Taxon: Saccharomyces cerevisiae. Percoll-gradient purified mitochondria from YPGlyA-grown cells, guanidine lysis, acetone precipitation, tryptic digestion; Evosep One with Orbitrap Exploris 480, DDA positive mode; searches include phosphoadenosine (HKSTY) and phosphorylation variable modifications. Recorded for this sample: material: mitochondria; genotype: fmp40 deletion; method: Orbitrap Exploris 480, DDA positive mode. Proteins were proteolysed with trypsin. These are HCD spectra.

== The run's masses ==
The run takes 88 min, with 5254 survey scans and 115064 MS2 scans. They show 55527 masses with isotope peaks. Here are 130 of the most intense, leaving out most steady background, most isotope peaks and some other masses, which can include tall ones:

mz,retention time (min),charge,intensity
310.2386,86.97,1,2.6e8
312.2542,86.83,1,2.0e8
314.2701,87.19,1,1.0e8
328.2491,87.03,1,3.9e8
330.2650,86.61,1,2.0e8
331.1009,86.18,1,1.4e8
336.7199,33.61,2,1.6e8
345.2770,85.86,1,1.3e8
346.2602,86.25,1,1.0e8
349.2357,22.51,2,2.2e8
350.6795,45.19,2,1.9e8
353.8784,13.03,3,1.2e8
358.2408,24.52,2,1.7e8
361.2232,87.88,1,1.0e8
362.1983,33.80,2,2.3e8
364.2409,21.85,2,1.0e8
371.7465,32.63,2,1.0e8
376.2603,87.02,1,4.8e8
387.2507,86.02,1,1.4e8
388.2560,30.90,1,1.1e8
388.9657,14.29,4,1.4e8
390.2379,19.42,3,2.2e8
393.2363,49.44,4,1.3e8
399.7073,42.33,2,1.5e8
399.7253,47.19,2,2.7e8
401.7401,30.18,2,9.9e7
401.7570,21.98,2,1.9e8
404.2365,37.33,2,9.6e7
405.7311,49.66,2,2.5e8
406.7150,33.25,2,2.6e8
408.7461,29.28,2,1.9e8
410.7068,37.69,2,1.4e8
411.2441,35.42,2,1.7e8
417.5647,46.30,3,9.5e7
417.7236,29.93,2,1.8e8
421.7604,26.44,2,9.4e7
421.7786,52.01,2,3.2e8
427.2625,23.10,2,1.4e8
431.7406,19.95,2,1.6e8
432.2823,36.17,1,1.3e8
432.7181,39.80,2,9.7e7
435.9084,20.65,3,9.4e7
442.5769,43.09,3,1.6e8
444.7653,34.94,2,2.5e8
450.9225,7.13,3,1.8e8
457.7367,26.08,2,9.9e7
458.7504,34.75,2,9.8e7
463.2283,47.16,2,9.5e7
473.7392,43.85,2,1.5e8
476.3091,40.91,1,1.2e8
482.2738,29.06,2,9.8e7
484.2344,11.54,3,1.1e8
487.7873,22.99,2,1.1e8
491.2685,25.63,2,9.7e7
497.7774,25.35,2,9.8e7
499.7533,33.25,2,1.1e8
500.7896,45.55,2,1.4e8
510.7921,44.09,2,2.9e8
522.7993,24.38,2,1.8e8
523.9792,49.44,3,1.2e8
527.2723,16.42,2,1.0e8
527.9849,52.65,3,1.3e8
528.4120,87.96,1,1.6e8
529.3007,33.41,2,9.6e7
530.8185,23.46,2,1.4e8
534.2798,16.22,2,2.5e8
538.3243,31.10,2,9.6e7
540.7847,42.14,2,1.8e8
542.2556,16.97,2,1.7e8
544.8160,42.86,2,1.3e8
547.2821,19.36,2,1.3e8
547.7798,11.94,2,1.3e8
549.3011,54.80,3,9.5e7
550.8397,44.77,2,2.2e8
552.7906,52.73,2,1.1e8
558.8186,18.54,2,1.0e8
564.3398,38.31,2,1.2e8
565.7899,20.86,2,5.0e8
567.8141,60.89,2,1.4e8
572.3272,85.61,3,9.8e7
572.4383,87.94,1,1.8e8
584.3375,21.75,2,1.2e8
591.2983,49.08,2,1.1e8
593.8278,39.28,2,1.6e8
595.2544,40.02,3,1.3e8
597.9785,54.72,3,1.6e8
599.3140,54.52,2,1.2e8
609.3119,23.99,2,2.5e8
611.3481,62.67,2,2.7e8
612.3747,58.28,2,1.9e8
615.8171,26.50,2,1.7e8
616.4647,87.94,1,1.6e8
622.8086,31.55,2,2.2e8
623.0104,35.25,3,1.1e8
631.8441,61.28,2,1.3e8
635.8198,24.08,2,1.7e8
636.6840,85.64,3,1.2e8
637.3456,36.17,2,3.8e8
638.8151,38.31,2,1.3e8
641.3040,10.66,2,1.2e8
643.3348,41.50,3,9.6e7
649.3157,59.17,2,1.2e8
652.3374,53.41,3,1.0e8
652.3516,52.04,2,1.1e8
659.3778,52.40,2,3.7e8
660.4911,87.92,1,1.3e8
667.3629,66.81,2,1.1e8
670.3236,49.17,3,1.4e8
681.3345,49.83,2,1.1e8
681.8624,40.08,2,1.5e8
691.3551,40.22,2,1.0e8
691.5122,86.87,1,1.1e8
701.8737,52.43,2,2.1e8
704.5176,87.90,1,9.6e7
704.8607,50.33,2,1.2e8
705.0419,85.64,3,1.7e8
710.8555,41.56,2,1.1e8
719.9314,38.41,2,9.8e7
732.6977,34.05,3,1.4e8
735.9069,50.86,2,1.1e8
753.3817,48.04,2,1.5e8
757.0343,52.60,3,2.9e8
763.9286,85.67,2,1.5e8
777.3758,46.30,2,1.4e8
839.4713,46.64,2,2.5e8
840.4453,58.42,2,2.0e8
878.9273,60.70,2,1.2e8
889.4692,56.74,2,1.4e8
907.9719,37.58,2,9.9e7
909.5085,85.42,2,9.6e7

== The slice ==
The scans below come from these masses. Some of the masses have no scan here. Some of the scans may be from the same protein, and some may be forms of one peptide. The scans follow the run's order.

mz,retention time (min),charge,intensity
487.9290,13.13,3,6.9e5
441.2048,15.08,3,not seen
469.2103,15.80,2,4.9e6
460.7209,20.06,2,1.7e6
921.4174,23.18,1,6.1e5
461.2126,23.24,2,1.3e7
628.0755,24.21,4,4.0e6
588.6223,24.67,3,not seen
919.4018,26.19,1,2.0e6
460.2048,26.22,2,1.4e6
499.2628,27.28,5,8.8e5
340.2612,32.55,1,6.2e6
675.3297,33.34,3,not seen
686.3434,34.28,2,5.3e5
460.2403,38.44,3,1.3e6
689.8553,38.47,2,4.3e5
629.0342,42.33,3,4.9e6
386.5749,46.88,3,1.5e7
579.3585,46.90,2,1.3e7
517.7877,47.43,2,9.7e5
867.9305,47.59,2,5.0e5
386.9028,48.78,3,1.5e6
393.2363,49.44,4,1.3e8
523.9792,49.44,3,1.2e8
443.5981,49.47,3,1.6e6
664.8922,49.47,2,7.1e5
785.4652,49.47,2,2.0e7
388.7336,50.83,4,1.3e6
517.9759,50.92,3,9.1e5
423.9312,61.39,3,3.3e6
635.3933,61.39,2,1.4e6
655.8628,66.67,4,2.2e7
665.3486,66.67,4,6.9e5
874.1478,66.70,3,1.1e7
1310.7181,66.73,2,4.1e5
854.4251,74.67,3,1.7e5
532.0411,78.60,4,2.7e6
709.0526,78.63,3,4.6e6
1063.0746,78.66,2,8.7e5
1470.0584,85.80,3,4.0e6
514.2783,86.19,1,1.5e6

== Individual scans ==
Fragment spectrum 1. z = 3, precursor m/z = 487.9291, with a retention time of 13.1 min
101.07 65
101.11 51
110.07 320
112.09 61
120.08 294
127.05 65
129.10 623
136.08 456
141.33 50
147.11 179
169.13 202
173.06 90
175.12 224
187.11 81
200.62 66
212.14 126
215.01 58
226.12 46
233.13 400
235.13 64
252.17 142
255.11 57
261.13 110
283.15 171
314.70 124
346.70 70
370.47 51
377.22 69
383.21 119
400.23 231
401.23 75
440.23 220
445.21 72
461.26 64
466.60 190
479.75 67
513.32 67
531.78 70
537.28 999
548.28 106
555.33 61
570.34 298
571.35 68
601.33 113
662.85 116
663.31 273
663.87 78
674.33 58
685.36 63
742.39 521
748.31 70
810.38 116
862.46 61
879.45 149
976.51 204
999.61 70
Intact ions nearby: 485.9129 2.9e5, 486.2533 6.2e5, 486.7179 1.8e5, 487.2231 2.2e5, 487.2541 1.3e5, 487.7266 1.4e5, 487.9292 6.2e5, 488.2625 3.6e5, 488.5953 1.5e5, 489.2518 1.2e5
Matched peaks: 175.12 is y1, 400.23 is y3, 200.62 is y3++, 513.32 is y4, 570.34 is y5, 685.36 is y6, 742.39 is y7, 879.45 is y8, 440.23 is y8++, 976.51 is y9, 537.28 is y10++, 601.33 is y11++, 261.13 is b2, 531.78 is b10++, 383.21 is y3-NH3, 479.75 is y9-H2O++, 235.13 is b4-NH3++, 233.13 is a2, 466.60 is prec-CH4SO+++, 173.06 is internal-GD, 226.12 is internal-PQ, 101.07 is immonium Q, 101.11 is immonium K, 110.07 is immonium H, 112.09 is immonium R-NH3
Sequence: M[Oxidation]LKPPHGDGLPQR
Est. probability: 99%

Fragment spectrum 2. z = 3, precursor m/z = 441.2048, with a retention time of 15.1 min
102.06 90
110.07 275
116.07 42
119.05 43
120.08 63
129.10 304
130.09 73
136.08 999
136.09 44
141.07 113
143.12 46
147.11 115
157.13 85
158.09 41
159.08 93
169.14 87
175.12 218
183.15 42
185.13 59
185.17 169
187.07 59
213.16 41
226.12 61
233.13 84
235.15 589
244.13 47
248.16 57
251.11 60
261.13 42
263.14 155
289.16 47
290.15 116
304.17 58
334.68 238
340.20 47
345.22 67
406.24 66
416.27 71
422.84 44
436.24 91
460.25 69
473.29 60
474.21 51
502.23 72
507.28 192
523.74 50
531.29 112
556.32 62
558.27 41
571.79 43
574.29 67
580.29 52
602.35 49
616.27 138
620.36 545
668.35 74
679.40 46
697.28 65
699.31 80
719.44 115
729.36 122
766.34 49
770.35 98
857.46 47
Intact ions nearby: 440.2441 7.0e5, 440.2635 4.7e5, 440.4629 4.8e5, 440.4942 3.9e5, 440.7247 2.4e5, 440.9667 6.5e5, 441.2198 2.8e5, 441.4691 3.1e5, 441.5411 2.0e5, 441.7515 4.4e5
Matched peaks: 175.12 is y1, 290.15 is y2, 502.23 is y4, 616.27 is y5, 729.36 is y6, 857.46 is y7, 187.07 is b2, 158.09 is y1-NH3, 159.08 is a2, 136.08 is immonium Y
Sequence: ADYDKINPDDR
Est. probability: 90%

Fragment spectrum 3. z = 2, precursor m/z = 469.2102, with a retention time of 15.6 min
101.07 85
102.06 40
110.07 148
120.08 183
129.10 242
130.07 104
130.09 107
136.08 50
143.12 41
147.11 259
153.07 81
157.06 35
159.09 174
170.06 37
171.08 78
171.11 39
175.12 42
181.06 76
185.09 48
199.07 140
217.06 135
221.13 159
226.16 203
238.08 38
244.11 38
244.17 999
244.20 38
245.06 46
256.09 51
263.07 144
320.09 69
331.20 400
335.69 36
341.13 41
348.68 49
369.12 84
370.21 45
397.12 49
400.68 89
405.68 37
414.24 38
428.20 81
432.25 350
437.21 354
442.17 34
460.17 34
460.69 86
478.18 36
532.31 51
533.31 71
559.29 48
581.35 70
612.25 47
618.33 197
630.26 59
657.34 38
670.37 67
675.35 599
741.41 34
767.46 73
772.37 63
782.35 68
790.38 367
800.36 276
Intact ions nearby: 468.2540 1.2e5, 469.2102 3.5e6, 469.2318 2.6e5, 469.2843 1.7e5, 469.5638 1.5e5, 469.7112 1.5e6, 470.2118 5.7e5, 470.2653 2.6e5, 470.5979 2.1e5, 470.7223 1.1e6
Matched peaks: 147.11 is y1, 244.17 is y2, 331.20 is y3, 432.25 is y4, 618.33 is y5, 675.35 is y6, 790.38 is y7, 263.07 is b2, 320.09 is b3, 129.10 is y1-H2O, 130.09 is y1-NH3, 226.16 is y2-H2O, 414.24 is y4-H2O, 657.34 is y6-H2O, 772.37 is y7-H2O, 199.07 is b2-CH4SO, 245.06 is b2-H2O, 256.09 is b3-CH4SO, 442.17 is b4-CH4SO, 437.21 is prec-CH4SO++, 185.09 is internal-SP, 159.09 is immonium W
Sequence: M[Oxidation]N[Deamidated]GWTSPK
Est. probability: 99%

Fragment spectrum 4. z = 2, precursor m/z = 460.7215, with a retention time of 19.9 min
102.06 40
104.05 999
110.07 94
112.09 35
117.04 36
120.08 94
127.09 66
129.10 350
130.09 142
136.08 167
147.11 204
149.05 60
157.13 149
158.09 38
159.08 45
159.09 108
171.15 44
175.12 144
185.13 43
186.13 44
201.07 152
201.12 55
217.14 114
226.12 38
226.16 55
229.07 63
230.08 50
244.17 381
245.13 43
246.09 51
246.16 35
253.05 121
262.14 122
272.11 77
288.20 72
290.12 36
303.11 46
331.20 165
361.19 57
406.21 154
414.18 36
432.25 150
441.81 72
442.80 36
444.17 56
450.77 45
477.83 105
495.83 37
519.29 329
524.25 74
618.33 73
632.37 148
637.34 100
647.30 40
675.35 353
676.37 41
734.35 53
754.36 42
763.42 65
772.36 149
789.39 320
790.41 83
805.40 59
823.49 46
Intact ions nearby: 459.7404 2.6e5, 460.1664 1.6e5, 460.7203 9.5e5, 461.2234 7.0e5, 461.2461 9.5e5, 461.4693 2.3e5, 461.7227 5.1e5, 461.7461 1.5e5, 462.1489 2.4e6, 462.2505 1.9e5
Relative to scan 3, the neutral mass is about 16.98 Da lighter. Shared peaks include scan 3's y1, y2, y3, y4, y5 and y6. Moved by the same mass: that scan's b2 to 246.09, b3 to 303.11.
Matched peaks: 147.11 is y1, 244.17 is y2, 331.20 is y3, 432.25 is y4, 618.33 is y5, 675.35 is y6, 789.39 is y7, 246.09 is b2, 303.11 is b3, 129.10 is y1-H2O, 130.09 is y1-NH3, 226.16 is y2-H2O, 772.36 is y7-NH3, 229.07 is b2-NH3, 104.05 is immonium M, 159.09 is immonium W
Sequence: MNGWTSPK
Est. probability: 99%

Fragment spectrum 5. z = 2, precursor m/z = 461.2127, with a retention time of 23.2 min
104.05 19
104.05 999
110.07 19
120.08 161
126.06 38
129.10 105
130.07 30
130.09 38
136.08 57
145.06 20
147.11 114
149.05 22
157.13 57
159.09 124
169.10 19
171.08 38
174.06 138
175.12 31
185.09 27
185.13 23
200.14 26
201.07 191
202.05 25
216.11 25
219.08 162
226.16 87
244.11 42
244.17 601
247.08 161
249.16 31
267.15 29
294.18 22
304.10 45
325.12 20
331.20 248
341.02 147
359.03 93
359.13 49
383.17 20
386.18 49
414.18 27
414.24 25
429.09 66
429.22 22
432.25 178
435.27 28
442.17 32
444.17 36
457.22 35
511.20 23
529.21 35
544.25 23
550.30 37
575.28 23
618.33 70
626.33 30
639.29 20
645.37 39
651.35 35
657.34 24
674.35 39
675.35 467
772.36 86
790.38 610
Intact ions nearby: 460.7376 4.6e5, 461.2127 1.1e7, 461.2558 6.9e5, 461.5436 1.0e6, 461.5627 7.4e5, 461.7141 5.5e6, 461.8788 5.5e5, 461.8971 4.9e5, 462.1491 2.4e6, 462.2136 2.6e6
Relative to scan 4, the neutral mass is about 0.98 Da heavier. Recurring here: that scan's y1, y2, y3, y4, y5 and y6. Shifted by that mass: scan 4's b2 to 247.08, b3 to 304.10, y7 to 790.38.
Matched peaks: 147.11 is y1, 244.17 is y2, 331.20 is y3, 432.25 is y4, 618.33 is y5, 675.35 is y6, 790.38 is y7, 247.08 is b2, 304.10 is b3, 129.10 is y1-H2O, 130.09 is y1-NH3, 226.16 is y2-H2O, 657.34 is y6-H2O, 772.36 is y7-H2O, 219.08 is a2, 185.09 is internal-SP, 216.11 is internal-GW-CO, 244.11 is internal-GW, 359.13 is internal-N[Deamidated]GW, 104.05 is immonium M, 159.09 is immonium W
Sequence: MN[Deamidated]GWTSPK
Est. probability: 99%

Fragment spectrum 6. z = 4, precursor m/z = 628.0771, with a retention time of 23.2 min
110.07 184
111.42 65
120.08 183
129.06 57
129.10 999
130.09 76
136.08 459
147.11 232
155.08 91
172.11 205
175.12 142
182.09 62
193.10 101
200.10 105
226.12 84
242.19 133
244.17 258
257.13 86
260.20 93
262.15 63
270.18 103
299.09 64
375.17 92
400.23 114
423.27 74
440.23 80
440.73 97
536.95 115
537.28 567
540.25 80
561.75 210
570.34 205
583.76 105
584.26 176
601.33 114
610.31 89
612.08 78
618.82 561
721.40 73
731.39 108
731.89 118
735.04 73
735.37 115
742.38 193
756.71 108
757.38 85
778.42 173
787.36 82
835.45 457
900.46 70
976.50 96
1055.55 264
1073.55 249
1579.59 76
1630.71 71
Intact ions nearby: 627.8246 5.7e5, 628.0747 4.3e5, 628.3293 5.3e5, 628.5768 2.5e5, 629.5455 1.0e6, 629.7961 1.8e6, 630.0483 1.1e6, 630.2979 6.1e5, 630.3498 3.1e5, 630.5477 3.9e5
Matched peaks: 175.12 is y1, 400.23 is y3, 570.34 is y5, 742.38 is y7, 440.23 is y8++, 976.50 is y9, 1073.55 is y10, 537.28 is y10++, 601.33 is y11++, 731.39 is y13++, 536.95 is y14+++, 242.19 is b2, 900.46 is b8, 1055.55 is y10-H2O, 110.07 is immonium H, 120.08 is immonium F, 440.73 is y8++ M+1, 731.89 is y13++ M+1
Sequence: LKDKDGNEFM[Oxidation]LKPPHGDGLPQR with an M+1 precursor
Est. probability: 98%

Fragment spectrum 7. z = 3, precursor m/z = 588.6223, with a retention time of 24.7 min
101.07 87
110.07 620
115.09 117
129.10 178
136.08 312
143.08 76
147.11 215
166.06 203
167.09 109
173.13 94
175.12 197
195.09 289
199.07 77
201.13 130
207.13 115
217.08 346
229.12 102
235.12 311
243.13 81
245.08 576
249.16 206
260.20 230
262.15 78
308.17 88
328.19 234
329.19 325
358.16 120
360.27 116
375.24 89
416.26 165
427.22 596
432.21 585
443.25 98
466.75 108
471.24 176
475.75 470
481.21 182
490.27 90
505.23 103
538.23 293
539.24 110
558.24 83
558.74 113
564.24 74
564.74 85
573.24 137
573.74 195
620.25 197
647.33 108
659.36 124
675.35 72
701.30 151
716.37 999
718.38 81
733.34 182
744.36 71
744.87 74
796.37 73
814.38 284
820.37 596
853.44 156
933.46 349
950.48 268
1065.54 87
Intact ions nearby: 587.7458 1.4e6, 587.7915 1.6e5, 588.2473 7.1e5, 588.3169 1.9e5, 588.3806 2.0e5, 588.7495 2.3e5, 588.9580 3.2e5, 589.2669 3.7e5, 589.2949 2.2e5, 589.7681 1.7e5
Matched peaks: 175.12 is y1, 416.26 is y3, 716.37 is y6, 853.44 is y7, 427.22 is y7++, 950.48 is y8, 475.75 is y8++, 744.36 is y13++, 471.24 is b4, 814.38 is b7, 933.46 is y8-NH3, 466.75 is y8-H2O++, 796.37 is b7-H2O, 249.16 is a2, 443.25 is a4, 308.17 is internal-GHL, 481.21 is internal-HLDD, 101.07 is immonium Q, 110.07 is immonium H, 136.08 is immonium Y, 744.87 is y13++ M+1
Sequence: LYGHLDDPHGQDIQR
Est. probability: 99%

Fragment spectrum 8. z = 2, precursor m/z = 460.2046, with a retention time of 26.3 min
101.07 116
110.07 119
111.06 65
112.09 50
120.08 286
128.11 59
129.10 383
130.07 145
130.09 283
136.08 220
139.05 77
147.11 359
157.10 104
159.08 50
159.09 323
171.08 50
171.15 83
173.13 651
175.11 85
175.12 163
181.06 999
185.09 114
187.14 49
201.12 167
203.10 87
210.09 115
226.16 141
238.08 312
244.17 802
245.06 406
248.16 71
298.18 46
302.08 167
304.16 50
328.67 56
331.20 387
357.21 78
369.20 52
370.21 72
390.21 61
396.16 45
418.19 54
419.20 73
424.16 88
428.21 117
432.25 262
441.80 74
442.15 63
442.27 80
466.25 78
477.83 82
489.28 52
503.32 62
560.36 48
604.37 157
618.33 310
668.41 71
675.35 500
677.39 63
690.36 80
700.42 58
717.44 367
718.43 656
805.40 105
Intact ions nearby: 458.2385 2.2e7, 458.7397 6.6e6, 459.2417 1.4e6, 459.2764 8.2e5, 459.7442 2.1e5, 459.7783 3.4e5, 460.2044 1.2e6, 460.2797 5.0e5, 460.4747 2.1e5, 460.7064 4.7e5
Relative to scan 4, the neutral mass is about 1.03 Da lighter. The peaks in common include scan 4's y1, y2, y3, y4, y5 and y6. Shifted by that mass: scan 4's b2 to 245.06, b3 to 302.08.
Matched peaks: 147.11 is y1, 244.17 is y2, 331.20 is y3, 432.25 is y4, 618.33 is y5, 675.35 is y6, 245.06 is b2, 302.08 is b3, 129.10 is y1-H2O, 130.09 is y1-NH3, 226.16 is y2-H2O, 181.06 is b2-CH4SO, 238.08 is b3-CH4SO, 424.16 is b4-CH4SO, 428.21 is prec-CH4SO++, 159.09 is immonium W
Sequence: M[Oxidation]N[Ammonia-loss]GWTSPK
Est. probability: 90%

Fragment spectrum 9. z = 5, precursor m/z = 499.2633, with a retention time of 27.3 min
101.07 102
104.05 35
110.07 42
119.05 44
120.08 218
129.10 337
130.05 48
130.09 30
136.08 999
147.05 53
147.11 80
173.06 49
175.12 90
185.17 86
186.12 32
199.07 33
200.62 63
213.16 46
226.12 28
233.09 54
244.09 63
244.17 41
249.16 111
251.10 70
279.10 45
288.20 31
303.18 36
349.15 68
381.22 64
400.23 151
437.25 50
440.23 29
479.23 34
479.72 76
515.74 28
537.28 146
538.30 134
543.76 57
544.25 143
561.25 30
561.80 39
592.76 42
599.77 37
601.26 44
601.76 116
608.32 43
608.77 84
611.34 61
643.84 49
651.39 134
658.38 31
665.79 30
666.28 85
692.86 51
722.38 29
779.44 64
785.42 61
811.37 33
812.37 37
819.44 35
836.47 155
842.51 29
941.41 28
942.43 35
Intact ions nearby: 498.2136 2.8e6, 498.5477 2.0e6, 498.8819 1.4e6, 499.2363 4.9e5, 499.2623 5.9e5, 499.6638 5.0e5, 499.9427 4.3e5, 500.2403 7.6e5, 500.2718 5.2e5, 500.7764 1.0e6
Against scan 1, the neutral mass is about 1030.51 Da heavier. The peaks in common include that scan's y1, y3, y3++, y8++ and y10++.
Matched peaks: 175.12 is y1, 303.18 is y2, 400.23 is y3, 200.62 is y3++, 440.23 is y8++, 537.28 is y10++, 515.74 is b9-NH3++, 101.07 is immonium Q, 104.05 is immonium M, 110.07 is immonium H, 120.08 is immonium F
Sequence: LKDKDGNEFMLKPPHGDGLPQR
Est. probability: 60%

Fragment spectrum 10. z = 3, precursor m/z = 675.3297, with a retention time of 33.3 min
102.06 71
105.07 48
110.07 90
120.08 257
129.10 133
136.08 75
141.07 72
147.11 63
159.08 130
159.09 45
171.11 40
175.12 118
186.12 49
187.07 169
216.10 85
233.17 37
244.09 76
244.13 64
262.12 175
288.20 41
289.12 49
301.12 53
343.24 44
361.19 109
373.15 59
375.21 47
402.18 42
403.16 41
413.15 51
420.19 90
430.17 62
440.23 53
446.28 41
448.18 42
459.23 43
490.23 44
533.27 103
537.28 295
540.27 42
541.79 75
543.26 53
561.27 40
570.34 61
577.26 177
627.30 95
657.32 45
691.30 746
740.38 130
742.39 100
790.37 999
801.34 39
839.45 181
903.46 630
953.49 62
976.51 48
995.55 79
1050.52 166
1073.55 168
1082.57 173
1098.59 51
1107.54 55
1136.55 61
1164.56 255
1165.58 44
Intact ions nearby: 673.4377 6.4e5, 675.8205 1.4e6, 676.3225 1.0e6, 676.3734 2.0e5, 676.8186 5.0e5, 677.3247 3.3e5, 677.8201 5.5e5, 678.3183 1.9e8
Relative to scan 1, this peptide measures about 562.20 Da heavier. Shared peaks include that scan's y1, y5, y7, y8++, y9 and y10++.
Matched peaks: 175.12 is y1, 570.34 is y5, 742.39 is y7, 440.23 is y8++, 976.51 is y9, 1073.55 is y10, 537.28 is y10++, 102.06 is immonium E, 110.07 is immonium H, 120.08 is immonium F
Sequence: DGNEFM[Oxidation]LKPPHGDGLPQR
Est. probability: 90%

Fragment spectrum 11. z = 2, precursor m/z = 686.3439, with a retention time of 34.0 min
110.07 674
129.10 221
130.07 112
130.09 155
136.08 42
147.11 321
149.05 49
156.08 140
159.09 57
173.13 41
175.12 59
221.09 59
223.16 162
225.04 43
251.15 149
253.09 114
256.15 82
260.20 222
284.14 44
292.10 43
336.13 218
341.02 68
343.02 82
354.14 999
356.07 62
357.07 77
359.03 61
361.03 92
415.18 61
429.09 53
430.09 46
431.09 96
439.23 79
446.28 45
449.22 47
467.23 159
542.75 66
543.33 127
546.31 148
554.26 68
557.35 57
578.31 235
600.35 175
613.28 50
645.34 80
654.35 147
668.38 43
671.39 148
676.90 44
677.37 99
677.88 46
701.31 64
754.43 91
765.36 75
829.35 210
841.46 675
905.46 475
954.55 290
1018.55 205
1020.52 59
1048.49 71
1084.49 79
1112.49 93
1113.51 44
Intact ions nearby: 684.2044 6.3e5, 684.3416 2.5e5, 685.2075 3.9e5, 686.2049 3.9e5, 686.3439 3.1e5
Matched peaks: 147.11 is y1, 260.20 is y2, 446.28 is y3, 543.33 is y4, 600.35 is y5, 671.39 is y6, 905.46 is y8, 1018.55 is y9, 578.31 is y10++, 354.14 is b3, 467.23 is b4, 554.26 is b5, 829.35 is b8, 415.18 is b8++, 1112.49 is b10, 129.10 is y1-H2O, 130.09 is y1-NH3, 754.43 is y7-CH4SO, 841.46 is y8-CH4SO, 954.55 is y9-CH4SO, 546.31 is y10-CH4SO++, 336.13 is b3-H2O, 449.22 is b4-H2O, 765.36 is b8-CH4SO, 1048.49 is b10-CH4SO, 439.23 is a4, 1084.49 is a10, 654.35 is prec-CH4SO++, 223.16 is internal-HI-CO, 251.15 is internal-HI, 253.09 is internal-DH, 256.15 is internal-PW-CO, 284.14 is internal-PW, 110.07 is immonium H, 159.09 is immonium W
Sequence: TDHISM[Oxidation]AGPWLK
Est. probability: 99%

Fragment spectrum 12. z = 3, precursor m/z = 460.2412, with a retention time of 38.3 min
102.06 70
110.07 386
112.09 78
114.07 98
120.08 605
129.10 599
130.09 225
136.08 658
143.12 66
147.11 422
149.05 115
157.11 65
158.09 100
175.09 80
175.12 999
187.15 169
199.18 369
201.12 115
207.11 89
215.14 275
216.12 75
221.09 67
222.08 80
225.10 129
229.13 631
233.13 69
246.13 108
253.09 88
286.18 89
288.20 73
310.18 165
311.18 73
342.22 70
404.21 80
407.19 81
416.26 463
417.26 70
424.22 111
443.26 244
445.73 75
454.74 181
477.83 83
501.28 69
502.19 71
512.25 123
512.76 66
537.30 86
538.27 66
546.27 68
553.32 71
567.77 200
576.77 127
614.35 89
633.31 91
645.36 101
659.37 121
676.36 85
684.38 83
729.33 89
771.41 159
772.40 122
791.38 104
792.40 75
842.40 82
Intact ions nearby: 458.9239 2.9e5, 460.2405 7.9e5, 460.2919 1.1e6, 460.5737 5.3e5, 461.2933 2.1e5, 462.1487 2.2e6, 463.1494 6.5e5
Matched peaks: 147.11 is y1, 310.18 is y2, 424.22 is y3, 537.30 is y4, 684.38 is y5, 771.41 is y6, 454.74 is y7++, 512.25 is y8++, 576.77 is y9++, 633.31 is y10++, 842.40 is b7, 129.10 is y1-H2O, 130.09 is y1-NH3, 407.19 is y3-NH3, 445.73 is y7-H2O++, 567.77 is y9-H2O++, 199.18 is a2, 538.27 is internal-FINY, 102.06 is immonium E, 110.07 is immonium H, 120.08 is immonium F, 136.08 is immonium Y
Sequence: LLEDHSFINYK
Est. probability: 99%

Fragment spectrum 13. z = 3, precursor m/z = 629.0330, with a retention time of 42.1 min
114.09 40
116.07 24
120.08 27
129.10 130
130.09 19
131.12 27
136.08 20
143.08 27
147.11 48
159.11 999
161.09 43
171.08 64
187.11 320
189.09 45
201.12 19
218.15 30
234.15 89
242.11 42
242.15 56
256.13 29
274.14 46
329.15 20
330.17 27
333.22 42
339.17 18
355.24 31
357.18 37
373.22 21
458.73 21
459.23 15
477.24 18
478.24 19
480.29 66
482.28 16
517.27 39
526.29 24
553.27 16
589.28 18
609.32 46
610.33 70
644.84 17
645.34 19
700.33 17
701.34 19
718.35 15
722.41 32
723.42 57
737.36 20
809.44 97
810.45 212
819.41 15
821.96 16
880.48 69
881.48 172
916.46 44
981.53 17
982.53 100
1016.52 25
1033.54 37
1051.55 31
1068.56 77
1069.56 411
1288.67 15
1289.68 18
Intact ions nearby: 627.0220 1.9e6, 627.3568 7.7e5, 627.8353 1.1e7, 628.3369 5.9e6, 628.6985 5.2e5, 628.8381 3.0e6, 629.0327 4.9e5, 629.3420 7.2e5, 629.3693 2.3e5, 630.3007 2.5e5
Matched peaks: 147.11 is y1, 218.15 is y2, 819.41 is y7, 916.46 is y8, 458.73 is y8++, 1288.67 is y11, 644.84 is y11++, 242.15 is b2, 355.24 is b3, 129.10 is y1-H2O, 130.09 is y1-NH3, 201.12 is y2-NH3, 120.08 is immonium F, 645.34 is y11++ M+1, 1289.68 is y11 M+1
Sequence: LQLLKPFKPWDGKDAK with an M+1 precursor
Est. probability: 90%

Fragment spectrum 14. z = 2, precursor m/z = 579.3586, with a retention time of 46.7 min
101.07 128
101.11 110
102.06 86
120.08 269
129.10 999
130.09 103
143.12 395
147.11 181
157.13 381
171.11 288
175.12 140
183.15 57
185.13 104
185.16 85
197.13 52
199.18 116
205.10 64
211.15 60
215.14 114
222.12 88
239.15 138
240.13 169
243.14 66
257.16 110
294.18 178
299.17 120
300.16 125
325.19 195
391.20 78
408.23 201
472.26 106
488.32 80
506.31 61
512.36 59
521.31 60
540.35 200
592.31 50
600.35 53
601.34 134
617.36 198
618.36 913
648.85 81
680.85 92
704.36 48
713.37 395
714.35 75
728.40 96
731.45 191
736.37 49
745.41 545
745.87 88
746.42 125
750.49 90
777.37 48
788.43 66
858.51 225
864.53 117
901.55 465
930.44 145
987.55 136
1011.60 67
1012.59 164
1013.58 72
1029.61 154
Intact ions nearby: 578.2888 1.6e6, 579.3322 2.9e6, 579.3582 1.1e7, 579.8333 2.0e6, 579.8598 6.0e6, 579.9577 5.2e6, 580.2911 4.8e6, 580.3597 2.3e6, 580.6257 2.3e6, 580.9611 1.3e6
Matched peaks: 147.11 is y1, 294.18 is y2, 408.23 is y3, 521.31 is y4, 618.36 is y5, 731.45 is y6, 901.55 is y8, 1029.61 is y9, 257.16 is b2, 540.35 is b5, 750.49 is b7, 864.53 is b8, 1011.60 is b9, 506.31 is b9++, 129.10 is y1-H2O, 130.09 is y1-NH3, 391.20 is y3-NH3, 601.34 is y5-NH3, 1012.59 is y9-NH3, 239.15 is b2-H2O, 240.13 is b2-NH3, 101.11 is a1, 512.36 is a5, 299.17 is internal-QGL, 325.19 is internal-PLN, 472.26 is internal-PLNF, 101.07 is immonium Q, 120.08 is immonium F
Sequence: KQGLLPLNFK
Est. probability: 99%
Probably co-isolated: GLEIQETLVR (2+), giving 171.11 is b2, 175.12 is y1, 300.16 is b3, 488.32 is y4, 617.36 is y5, 858.51 is y7, 987.55 is y8

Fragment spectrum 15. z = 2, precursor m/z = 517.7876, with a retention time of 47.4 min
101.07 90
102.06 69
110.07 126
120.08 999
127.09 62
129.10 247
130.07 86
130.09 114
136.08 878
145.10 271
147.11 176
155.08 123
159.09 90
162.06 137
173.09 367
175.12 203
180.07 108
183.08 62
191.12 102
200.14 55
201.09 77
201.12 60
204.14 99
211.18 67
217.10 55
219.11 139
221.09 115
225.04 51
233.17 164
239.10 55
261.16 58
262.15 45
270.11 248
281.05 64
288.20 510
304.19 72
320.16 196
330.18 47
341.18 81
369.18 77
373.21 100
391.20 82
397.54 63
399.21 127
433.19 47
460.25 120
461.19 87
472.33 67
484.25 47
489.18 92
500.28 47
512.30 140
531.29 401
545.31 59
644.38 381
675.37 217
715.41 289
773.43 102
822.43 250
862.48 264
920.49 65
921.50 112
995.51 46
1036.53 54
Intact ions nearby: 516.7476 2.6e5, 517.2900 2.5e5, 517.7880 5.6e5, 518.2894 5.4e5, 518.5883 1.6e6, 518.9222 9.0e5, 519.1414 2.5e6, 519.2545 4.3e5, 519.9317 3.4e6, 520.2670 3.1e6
Matched peaks: 175.12 is y1, 288.20 is y2, 460.25 is y4, 531.29 is y5, 644.38 is y6, 715.41 is y7, 862.48 is y8, 173.09 is b2, 320.16 is b3, 391.20 is b4, 155.08 is b2-H2O, 145.10 is a2, 191.12 is internal-AF-CO, 219.11 is internal-AF, 120.08 is immonium F
Sequence: TAFAIAGDLR
Est. probability: 99%

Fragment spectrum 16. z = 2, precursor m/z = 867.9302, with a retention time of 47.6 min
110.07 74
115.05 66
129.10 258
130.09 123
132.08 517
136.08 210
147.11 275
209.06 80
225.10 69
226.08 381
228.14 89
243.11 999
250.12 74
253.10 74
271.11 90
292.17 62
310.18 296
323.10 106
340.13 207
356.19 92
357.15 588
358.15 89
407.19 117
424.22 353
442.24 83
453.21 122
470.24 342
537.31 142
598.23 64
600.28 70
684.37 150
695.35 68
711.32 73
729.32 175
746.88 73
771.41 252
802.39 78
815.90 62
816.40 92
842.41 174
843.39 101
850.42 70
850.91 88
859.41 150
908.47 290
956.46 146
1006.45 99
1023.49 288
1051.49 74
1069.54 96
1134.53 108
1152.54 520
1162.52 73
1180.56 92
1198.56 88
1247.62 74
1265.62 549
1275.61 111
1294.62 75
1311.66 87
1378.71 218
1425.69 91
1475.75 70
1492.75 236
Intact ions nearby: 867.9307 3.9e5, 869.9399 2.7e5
Against scan 12, the neutral mass is about 356.14 Da heavier. The peaks in common include scan 12's y1, y2, y3, y4, y5 and y6. Moved by the same mass: that scan's b7 to 1198.56 (b10 here).
Matched peaks: 147.11 is y1, 310.18 is y2, 424.22 is y3, 537.31 is y4, 684.37 is y5, 771.41 is y6, 908.47 is y7, 1023.49 is y8, 1152.54 is y9, 1265.62 is y10, 1378.71 is y11, 1492.75 is y12, 746.88 is y12++, 243.11 is b2, 357.15 is b3, 470.24 is b4, 1051.49 is b9, 1198.56 is b10, 1425.69 is b12, 129.10 is y1-H2O, 130.09 is y1-NH3, 292.17 is y2-H2O, 407.19 is y3-NH3, 1134.53 is y9-H2O, 1247.62 is y10-H2O, 802.39 is y13-NH3++, 225.10 is b2-H2O, 226.08 is b2-NH3, 340.13 is b3-NH3, 453.21 is b4-NH3, 1294.62 is b11-NH3, 442.24 is a4, 859.41 is prec-NH3++, 228.14 is internal-NL, 253.10 is internal-DH, 356.19 is internal-QNL, 110.07 is immonium H, 136.08 is immonium Y
Sequence: NQNLLEDHSFINYK
Est. probability: 99%

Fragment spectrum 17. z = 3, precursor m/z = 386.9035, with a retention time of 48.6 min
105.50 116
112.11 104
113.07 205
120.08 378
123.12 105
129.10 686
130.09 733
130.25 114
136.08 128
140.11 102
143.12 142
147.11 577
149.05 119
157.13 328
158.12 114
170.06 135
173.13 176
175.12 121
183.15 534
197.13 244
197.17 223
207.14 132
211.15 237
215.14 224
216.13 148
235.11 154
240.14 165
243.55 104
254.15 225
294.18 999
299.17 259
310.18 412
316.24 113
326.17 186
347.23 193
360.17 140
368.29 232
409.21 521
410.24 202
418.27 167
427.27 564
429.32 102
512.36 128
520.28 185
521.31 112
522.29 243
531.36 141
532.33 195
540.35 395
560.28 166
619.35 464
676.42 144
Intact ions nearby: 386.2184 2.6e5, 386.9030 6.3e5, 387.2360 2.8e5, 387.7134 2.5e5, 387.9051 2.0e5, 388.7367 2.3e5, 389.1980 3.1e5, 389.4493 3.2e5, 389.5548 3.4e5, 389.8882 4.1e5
Relative to scan 14, this peptide measures about 0.99 Da heavier. Shared peaks include that scan's b5, y1 and y2. Shifted by that mass: scan 14's y3 to 409.21, y4 to 522.29, y5 to 619.35.
Matched peaks: 147.11 is y1, 294.18 is y2, 409.21 is y3, 522.29 is y4, 619.35 is y5, 310.18 is y5++, 427.27 is b4, 540.35 is b5, 129.10 is y1-H2O, 130.09 is y1-NH3, 240.14 is b2-NH3, 410.24 is b4-NH3, 512.36 is a5, 183.15 is internal-LP-CO, 211.15 is internal-LP, 299.17 is internal-QGL, 326.17 is internal-PLN[Deamidated], 120.08 is immonium F
Sequence: KQGLLPLN[Deamidated]FK
Est. probability: 99%

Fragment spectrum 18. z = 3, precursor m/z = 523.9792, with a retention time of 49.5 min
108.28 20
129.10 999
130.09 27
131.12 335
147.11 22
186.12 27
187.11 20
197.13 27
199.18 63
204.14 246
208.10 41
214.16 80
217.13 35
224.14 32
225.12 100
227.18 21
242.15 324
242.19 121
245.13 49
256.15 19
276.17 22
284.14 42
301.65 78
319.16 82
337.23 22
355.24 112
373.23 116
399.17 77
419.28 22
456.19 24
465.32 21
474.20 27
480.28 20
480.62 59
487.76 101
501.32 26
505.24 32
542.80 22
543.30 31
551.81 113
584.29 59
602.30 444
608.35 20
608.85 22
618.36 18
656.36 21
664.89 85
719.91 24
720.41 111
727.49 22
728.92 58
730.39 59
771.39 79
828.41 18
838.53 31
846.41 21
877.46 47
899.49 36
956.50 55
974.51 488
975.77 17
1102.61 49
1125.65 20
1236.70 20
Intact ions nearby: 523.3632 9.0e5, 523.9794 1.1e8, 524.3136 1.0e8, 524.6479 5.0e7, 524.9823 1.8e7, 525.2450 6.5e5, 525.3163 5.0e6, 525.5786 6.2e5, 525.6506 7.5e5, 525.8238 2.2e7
Matched peaks: 147.11 is y1, 204.14 is y2, 319.16 is y3, 505.24 is y4, 602.30 is y5, 301.65 is y5++, 730.39 is y6, 877.46 is y7, 974.51 is y8, 487.76 is y8++, 1102.61 is y9, 551.81 is y9++, 608.35 is y10++, 664.89 is y11++, 728.92 is y12++, 242.15 is b2, 355.24 is b3, 129.10 is y1-H2O, 130.09 is y1-NH3, 186.12 is y2-H2O, 187.11 is y2-NH3, 584.29 is y5-H2O, 956.50 is y8-H2O, 542.80 is y9-H2O++, 719.91 is y12-H2O++, 720.41 is y12-NH3++, 224.14 is b2-H2O, 225.12 is b2-NH3, 337.23 is b3-H2O, 214.16 is a2, 199.18 is internal-LL-CO, 217.13 is internal-PF-CO, 227.18 is internal-LL, 242.19 is internal-LK, 245.13 is internal-PF, 256.15 is internal-PW-CO, 276.17 is internal-FK, 284.14 is internal-PW, 373.23 is internal-KPF, 399.17 is internal-PWD, 456.19 is internal-PWDG, 501.32 is internal-KPFK, 656.36 is internal-PFKPW, 771.39 is internal-PFKPWD, 608.85 is y10++ M+1
Sequence: LQLLKPFKPWDGK
Est. probability: 99%

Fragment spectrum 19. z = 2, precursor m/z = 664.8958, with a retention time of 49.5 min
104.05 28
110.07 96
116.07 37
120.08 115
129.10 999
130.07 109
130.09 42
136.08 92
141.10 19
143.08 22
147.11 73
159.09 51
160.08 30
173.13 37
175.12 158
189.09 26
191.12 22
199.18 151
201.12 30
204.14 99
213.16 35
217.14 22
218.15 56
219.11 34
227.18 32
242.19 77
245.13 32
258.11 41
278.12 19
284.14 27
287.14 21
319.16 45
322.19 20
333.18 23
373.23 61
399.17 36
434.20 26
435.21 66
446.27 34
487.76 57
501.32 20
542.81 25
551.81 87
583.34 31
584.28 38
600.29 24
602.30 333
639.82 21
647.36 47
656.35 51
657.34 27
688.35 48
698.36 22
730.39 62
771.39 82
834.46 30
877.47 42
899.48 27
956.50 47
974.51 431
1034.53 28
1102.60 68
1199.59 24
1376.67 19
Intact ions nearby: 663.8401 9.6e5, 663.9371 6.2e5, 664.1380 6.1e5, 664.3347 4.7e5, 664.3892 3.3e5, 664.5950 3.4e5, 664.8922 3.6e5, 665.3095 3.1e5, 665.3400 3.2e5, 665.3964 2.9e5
Against scan 18, the neutral mass is about 241.14 Da lighter. The two peak together, so the shorter may have broken off the longer in the ion source. The peaks in common include scan 18's y3, y5, y6, y7, y8, y8++, y9 and y9++.
Matched peaks: 147.11 is y1, 204.14 is y2, 319.16 is y3, 602.30 is y5, 730.39 is y6, 877.47 is y7, 974.51 is y8, 487.76 is y8++, 1102.60 is y9, 551.81 is y9++, 227.18 is b2, 129.10 is y1-H2O, 130.09 is y1-NH3, 584.28 is y5-H2O, 956.50 is y8-H2O, 542.81 is y9-H2O++, 199.18 is a2, 373.23 is internal-KPF, 399.17 is internal-PWD, 501.32 is internal-KPFK, 771.39 is internal-PFKPWD, 120.08 is immonium F, 159.09 is immonium W
Sequence: LLKPFKPWDGK
Est. probability: 99%

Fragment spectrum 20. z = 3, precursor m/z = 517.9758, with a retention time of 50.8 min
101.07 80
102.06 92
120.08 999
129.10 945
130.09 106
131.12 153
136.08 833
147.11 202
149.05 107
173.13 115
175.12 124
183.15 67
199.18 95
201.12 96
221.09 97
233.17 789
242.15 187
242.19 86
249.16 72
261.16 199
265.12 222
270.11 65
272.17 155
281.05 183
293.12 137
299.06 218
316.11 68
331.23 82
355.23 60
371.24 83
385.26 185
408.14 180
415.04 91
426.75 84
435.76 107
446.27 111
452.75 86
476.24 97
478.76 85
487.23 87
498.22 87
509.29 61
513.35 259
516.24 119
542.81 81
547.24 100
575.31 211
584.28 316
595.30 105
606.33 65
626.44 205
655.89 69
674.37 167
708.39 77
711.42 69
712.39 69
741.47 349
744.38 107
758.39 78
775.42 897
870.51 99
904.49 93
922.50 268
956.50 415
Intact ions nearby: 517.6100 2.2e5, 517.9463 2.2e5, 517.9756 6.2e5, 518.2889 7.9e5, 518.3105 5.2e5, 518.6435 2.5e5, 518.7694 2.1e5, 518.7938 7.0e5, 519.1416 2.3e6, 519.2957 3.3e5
Against scan 18, this peptide measures about 18.01 Da lighter. Shared peaks include that scan's b2, b3 and y1. Moved by the same mass, divided by the ion's charge: scan 18's y4 to 487.23, y5 to 584.28, y6 to 712.39, y8 to 956.50, y8++ to 478.76.
Matched peaks: 147.11 is y1, 487.23 is y4, 584.28 is y5, 712.39 is y6, 956.50 is y8, 478.76 is y8++, 542.81 is y9++, 655.89 is y11++, 242.15 is b2, 355.23 is b3, 129.10 is y1-H2O, 130.09 is y1-NH3, 711.42 is y12-NH3++, 101.07 is immonium Q, 120.08 is immonium F
Sequence: LQLLKPFKPWD[Dehydrated]GK
Est. probability: 85%

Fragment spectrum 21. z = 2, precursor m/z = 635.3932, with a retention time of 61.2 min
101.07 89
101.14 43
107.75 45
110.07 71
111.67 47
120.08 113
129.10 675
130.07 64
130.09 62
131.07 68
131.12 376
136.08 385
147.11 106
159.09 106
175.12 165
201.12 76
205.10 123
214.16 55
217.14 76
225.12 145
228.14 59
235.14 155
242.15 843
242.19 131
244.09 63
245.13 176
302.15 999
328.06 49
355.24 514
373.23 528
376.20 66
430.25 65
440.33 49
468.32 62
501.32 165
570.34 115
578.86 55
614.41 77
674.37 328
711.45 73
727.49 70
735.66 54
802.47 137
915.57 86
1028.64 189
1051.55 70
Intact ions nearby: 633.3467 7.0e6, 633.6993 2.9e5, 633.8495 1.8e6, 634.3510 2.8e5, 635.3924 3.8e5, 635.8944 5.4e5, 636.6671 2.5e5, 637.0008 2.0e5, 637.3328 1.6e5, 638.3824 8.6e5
Compared with scan 18, this peptide measures about 300.14 Da lighter. Shared peaks include scan 18's b2 and b3. Shifted by that mass: scan 18's y4 to 205.10 (y1 here), y5 to 302.15 (y2 here), y6 to 430.25 (y3 here), y8 to 674.37 (y5 here), y9 to 802.47 (y6 here).
Matched peaks: 205.10 is y1, 302.15 is y2, 430.25 is y3, 674.37 is y5, 802.47 is y6, 1028.64 is y8, 242.15 is b2, 355.24 is b3, 468.32 is b4, 570.34 is y9-NH3++, 225.12 is b2-NH3, 214.16 is a2, 440.33 is a4, 217.14 is internal-PF-CO, 242.19 is internal-LK, 245.13 is internal-PF, 373.23 is internal-KPF, 501.32 is internal-KPFK, 101.07 is immonium Q, 120.08 is immonium F, 159.09 is immonium W
Sequence: LQLLKPFKPW
Est. probability: 99%

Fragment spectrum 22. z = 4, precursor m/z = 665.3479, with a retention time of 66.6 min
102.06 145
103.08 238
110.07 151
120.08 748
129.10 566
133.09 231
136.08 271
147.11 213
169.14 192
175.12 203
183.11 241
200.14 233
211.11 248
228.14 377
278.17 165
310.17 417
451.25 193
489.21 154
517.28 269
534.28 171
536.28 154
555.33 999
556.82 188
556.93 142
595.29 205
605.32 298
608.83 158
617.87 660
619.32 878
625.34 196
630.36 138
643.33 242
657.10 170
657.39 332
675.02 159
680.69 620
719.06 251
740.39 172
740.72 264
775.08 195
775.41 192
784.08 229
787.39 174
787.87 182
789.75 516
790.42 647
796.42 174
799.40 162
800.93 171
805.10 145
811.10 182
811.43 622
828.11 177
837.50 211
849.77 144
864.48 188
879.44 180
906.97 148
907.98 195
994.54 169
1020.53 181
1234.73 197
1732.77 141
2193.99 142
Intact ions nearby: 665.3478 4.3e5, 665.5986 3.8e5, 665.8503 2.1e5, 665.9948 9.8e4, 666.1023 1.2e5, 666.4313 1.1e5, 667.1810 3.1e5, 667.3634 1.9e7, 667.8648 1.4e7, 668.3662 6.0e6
Matched peaks: 175.12 is y1, 619.32 is y5, 310.17 is y5++, 451.25 is y8++, 228.14 is b2, 489.21 is b8++, 787.39 is b14++, 879.44 is b16++, 1020.53 is b19++, 680.69 is b19+++, 555.33 is y5-CH4SO, 278.17 is y5-CH4SO++, 837.50 is y8-CH4SO, 211.11 is b2-NH3, 200.14 is a2, 102.06 is immonium E
Sequence: INPDDRIDILGLAELAPGKPVTM[Oxidation]R with a calcium ion in place of two protons (+37.947 Da) (unlocalised)
Est. probability: 40%

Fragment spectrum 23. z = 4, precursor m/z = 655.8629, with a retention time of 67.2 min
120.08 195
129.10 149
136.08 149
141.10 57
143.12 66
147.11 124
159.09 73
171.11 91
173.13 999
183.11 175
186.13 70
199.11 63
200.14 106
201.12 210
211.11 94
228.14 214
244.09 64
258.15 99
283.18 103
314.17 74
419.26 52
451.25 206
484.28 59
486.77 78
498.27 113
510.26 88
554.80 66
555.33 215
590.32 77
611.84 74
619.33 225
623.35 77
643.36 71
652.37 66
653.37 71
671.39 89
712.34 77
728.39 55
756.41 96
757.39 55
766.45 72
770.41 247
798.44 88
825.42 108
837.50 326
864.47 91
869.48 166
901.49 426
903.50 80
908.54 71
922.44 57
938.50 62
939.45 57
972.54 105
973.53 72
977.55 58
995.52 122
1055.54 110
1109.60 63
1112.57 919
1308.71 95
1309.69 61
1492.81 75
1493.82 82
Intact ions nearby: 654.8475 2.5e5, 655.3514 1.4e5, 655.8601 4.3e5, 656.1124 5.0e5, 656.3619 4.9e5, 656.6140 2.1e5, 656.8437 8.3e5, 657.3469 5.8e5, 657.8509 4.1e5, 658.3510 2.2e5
Matched peaks: 619.33 is y5, 901.49 is y8, 451.25 is y8++, 972.54 is y9, 486.77 is y9++, 643.36 is y12++, 728.39 is y14++, 798.44 is y22+++, 228.14 is b2, 939.45 is b8, 555.33 is y5-CH4SO, 837.50 is y8-CH4SO, 908.54 is y9-CH4SO, 211.11 is b2-NH3, 922.44 is b8-NH3, 200.14 is a2, 283.18 is internal-PGK, 314.17 is internal-LAE
Sequence: INPDDRIDILGLAELAPGKPVTM[Oxidation]R
Est. probability: 90%

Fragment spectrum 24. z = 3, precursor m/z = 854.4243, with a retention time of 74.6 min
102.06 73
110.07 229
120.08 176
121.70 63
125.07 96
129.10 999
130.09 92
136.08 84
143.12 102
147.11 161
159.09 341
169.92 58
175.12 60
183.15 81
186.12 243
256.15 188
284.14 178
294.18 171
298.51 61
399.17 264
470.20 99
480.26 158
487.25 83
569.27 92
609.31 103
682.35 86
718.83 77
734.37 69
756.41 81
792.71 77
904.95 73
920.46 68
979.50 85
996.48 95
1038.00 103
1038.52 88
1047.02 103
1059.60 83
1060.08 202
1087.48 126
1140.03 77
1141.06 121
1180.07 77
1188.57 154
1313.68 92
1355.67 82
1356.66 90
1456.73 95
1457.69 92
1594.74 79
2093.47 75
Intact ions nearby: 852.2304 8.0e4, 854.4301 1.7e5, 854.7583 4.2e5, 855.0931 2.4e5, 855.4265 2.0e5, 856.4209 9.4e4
Matched peaks: 147.11 is y1, 294.18 is y2, 480.26 is y3, 609.31 is y4, 979.50 is y7, 1047.02 is y17++, 1188.57 is y19++, 186.12 is b2, 734.37 is b13++, 129.10 is y1-H2O, 130.09 is y1-NH3, 1038.00 is y17-H2O++, 1180.07 is y19-NH3++, 399.17 is internal-PWD, 470.20 is internal-PWDA, 102.06 is immonium E, 110.07 is immonium H, 120.08 is immonium F, 159.09 is immonium W
Sequence: GKPWDAVLTHTFNDEQIEWFK
Est. probability: 90%

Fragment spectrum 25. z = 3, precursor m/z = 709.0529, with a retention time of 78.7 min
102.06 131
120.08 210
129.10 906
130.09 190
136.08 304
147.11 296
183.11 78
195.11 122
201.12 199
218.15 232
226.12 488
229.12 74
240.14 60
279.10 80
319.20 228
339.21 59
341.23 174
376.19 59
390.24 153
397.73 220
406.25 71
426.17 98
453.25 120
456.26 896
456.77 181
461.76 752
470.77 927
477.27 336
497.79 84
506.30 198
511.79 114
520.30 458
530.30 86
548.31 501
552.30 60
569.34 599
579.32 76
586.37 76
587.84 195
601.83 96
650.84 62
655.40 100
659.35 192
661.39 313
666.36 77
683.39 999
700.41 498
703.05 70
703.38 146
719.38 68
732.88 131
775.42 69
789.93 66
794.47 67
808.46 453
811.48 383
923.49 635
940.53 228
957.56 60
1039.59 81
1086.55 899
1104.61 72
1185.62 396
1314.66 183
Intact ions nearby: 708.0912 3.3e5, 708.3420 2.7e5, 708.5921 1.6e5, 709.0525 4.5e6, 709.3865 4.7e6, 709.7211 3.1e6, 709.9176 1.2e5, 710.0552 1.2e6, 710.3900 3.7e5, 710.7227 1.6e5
Matched peaks: 147.11 is y1, 218.15 is y2, 319.20 is y3, 390.24 is y4, 477.27 is y5, 548.31 is y6, 661.39 is y7, 808.46 is y8, 923.49 is y9, 1086.55 is y10, 1185.62 is y11, 1314.66 is y12, 341.23 is b3, 456.26 is b4, 569.34 is b5, 683.39 is b6, 811.48 is b7, 406.25 is b7++, 940.53 is b8, 470.77 is b8++, 1039.59 is b9, 520.30 is b9++, 601.83 is b10++, 659.35 is b11++, 732.88 is b12++, 129.10 is y1-H2O, 130.09 is y1-NH3, 201.12 is y2-NH3, 530.30 is y6-H2O, 666.36 is b6-NH3, 397.73 is b7-NH3++, 461.76 is b8-H2O++, 511.79 is b9-NH3++, 650.84 is b11-NH3++, 703.05 is prec-H2O+++, 703.38 is prec-NH3+++, 229.12 is internal-ID, 279.10 is internal-YD, 376.19 is internal-DFL, 426.17 is internal-YDF, 102.06 is immonium E, 120.08 is immonium F, 136.08 is immonium Y
Sequence: RAIDLNKEVYDFLASATAK
Est. probability: 99%

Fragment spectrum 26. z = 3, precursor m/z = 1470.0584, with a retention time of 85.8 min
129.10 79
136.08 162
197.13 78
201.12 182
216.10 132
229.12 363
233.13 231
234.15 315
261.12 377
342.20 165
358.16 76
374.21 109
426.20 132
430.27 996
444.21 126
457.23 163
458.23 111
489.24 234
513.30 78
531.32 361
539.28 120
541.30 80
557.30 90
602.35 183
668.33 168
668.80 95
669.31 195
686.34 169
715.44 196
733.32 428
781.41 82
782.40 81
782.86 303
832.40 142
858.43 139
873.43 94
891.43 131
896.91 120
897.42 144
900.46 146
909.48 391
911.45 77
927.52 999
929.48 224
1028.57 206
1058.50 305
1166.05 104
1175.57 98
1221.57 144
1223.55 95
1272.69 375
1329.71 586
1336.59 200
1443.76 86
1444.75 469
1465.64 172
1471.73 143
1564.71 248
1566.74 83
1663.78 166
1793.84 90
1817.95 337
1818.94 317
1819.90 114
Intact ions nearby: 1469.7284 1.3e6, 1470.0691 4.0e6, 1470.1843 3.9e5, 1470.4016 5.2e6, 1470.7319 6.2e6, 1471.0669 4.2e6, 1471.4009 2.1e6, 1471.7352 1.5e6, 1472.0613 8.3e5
Matched peaks: 234.15 is y2, 430.27 is y4, 531.32 is y5, 602.35 is y6, 715.44 is y7, 927.52 is y9, 1028.57 is y10, 1272.69 is y12, 1329.71 is y13, 1444.75 is y14, 1817.95 is y17, 909.48 is y17++, 229.12 is b2, 342.20 is b3, 858.43 is b8, 1058.50 is b10, 1221.57 is b11, 1336.59 is b12, 668.80 is b12++, 1465.64 is b13, 733.32 is b13++, 1564.71 is b14, 782.86 is b14++, 1663.78 is b15, 832.40 is b15++, 896.91 is b16++, 129.10 is y1-H2O, 513.30 is y5-H2O, 900.46 is y17-H2O++, 911.45 is b9-H2O, 1166.05 is b21-H2O++, 201.12 is a2, 197.13 is internal-PV, 216.10 is internal-NT, 233.13 is internal-PY-CO, 261.12 is internal-PY, 358.16 is internal-EID, 374.21 is internal-PYI, 444.21 is internal-KDAE, 457.23 is internal-EVVE, 458.23 is internal-NTLE, 489.24 is internal-PYIN[Deamidated], 136.08 is immonium Y, 897.42 is b16++ M+1
Sequence: DLLSADKDAEYDEVVEIDLNTLEPYIN[Deamidated]GPFTPDLATPVSK
Est. probability: 98%

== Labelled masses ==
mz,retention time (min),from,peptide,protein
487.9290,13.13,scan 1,M[Oxidation]LKPPHGDGLPQR,ACO1
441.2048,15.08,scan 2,ADYDKINPDDR,ACO1
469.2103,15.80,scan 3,M[Oxidation]N[Deamidated]GWTSPK,ACO1
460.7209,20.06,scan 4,MNGWTSPK,ACO1
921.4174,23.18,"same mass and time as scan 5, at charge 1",MN[Deamidated]GWTSPK,ACO1
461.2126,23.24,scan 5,MN[Deamidated]GWTSPK,ACO1
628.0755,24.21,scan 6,LKDKDGNEFM[Oxidation]LKPPHGDGLPQR with an M+1 precursor,ACO1
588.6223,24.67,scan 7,LYGHLDDPHGQDIQR,ACO1
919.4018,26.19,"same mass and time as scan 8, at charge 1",M[Oxidation]N[Ammonia-loss]GWTSPK,ACO1
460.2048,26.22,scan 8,M[Oxidation]N[Ammonia-loss]GWTSPK,ACO1
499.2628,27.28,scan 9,LKDKDGNEFMLKPPHGDGLPQR (uncertain),"ACO1, if the peptide is right"
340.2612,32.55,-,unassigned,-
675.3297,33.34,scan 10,DGNEFM[Oxidation]LKPPHGDGLPQR,ACO1
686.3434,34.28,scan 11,TDHISM[Oxidation]AGPWLK,ACO1
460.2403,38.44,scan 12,LLEDHSFINYK,ACO1
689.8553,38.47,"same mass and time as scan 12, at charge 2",LLEDHSFINYK,ACO1
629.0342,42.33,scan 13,LQLLKPFKPWDGKDAK with an M+1 precursor,ACO1
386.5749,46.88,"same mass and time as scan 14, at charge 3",KQGLLPLNFK,ACO1
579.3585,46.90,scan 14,KQGLLPLNFK,ACO1
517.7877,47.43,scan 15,TAFAIAGDLR,ACO1
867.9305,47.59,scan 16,NQNLLEDHSFINYK,ACO1
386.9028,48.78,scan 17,KQGLLPLN[Deamidated]FK,ACO1
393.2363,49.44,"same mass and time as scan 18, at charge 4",LQLLKPFKPWDGK,ACO1
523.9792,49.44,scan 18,LQLLKPFKPWDGK,ACO1
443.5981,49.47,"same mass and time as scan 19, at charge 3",LLKPFKPWDGK,ACO1
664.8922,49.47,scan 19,LLKPFKPWDGK,ACO1
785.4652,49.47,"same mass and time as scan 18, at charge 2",LQLLKPFKPWDGK,ACO1
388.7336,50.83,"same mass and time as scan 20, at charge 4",LQLLKPFKPWD[Dehydrated]GK,ACO1
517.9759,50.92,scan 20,LQLLKPFKPWD[Dehydrated]GK,ACO1
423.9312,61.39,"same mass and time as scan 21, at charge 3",LQLLKPFKPW,ACO1
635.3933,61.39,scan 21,LQLLKPFKPW,ACO1
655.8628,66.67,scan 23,INPDDRIDILGLAELAPGKPVTM[Oxidation]R,ACO1
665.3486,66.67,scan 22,"INPDDRIDILGLAELAPGKPVTM[Oxidation]R and a calcium ion in place of two protons (+37.947 Da), position not fixed by the fragments (only a guess)","ACO1, if the peptide is right"
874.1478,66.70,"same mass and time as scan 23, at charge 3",INPDDRIDILGLAELAPGKPVTM[Oxidation]R,ACO1
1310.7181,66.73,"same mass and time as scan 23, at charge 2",INPDDRIDILGLAELAPGKPVTM[Oxidation]R,ACO1
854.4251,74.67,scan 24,GKPWDAVLTHTFNDEQIEWFK,ACO1
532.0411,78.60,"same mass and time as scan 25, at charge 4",RAIDLNKEVYDFLASATAK,ACO1
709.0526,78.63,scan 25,RAIDLNKEVYDFLASATAK,ACO1
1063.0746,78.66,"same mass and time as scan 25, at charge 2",RAIDLNKEVYDFLASATAK,ACO1
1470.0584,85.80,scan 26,DLLSADKDAEYDEVVEIDLNTLEPYIN[Deamidated]GPFTPDLATPVSK,ACO1
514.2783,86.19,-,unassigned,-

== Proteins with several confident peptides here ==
- Scans 1, 2, 3, 4, 5, 6, 7, 8, 10, 11, 12, 13, 14, 15, 16, 17, 18, 19, 20, 21, 23, 24, 25 and 26: 19 peptides of Aconitate hydratase, mitochondrial (ACO1, P19414). These scans cover residues 29-42, 66-80, 138-156, 234-241, 321-360, 494-503, 511-532, 562-577, 591-602, 698-707, 710-738 and 744-764 of its 778 residues. Scans 9 and 22 may belong here too.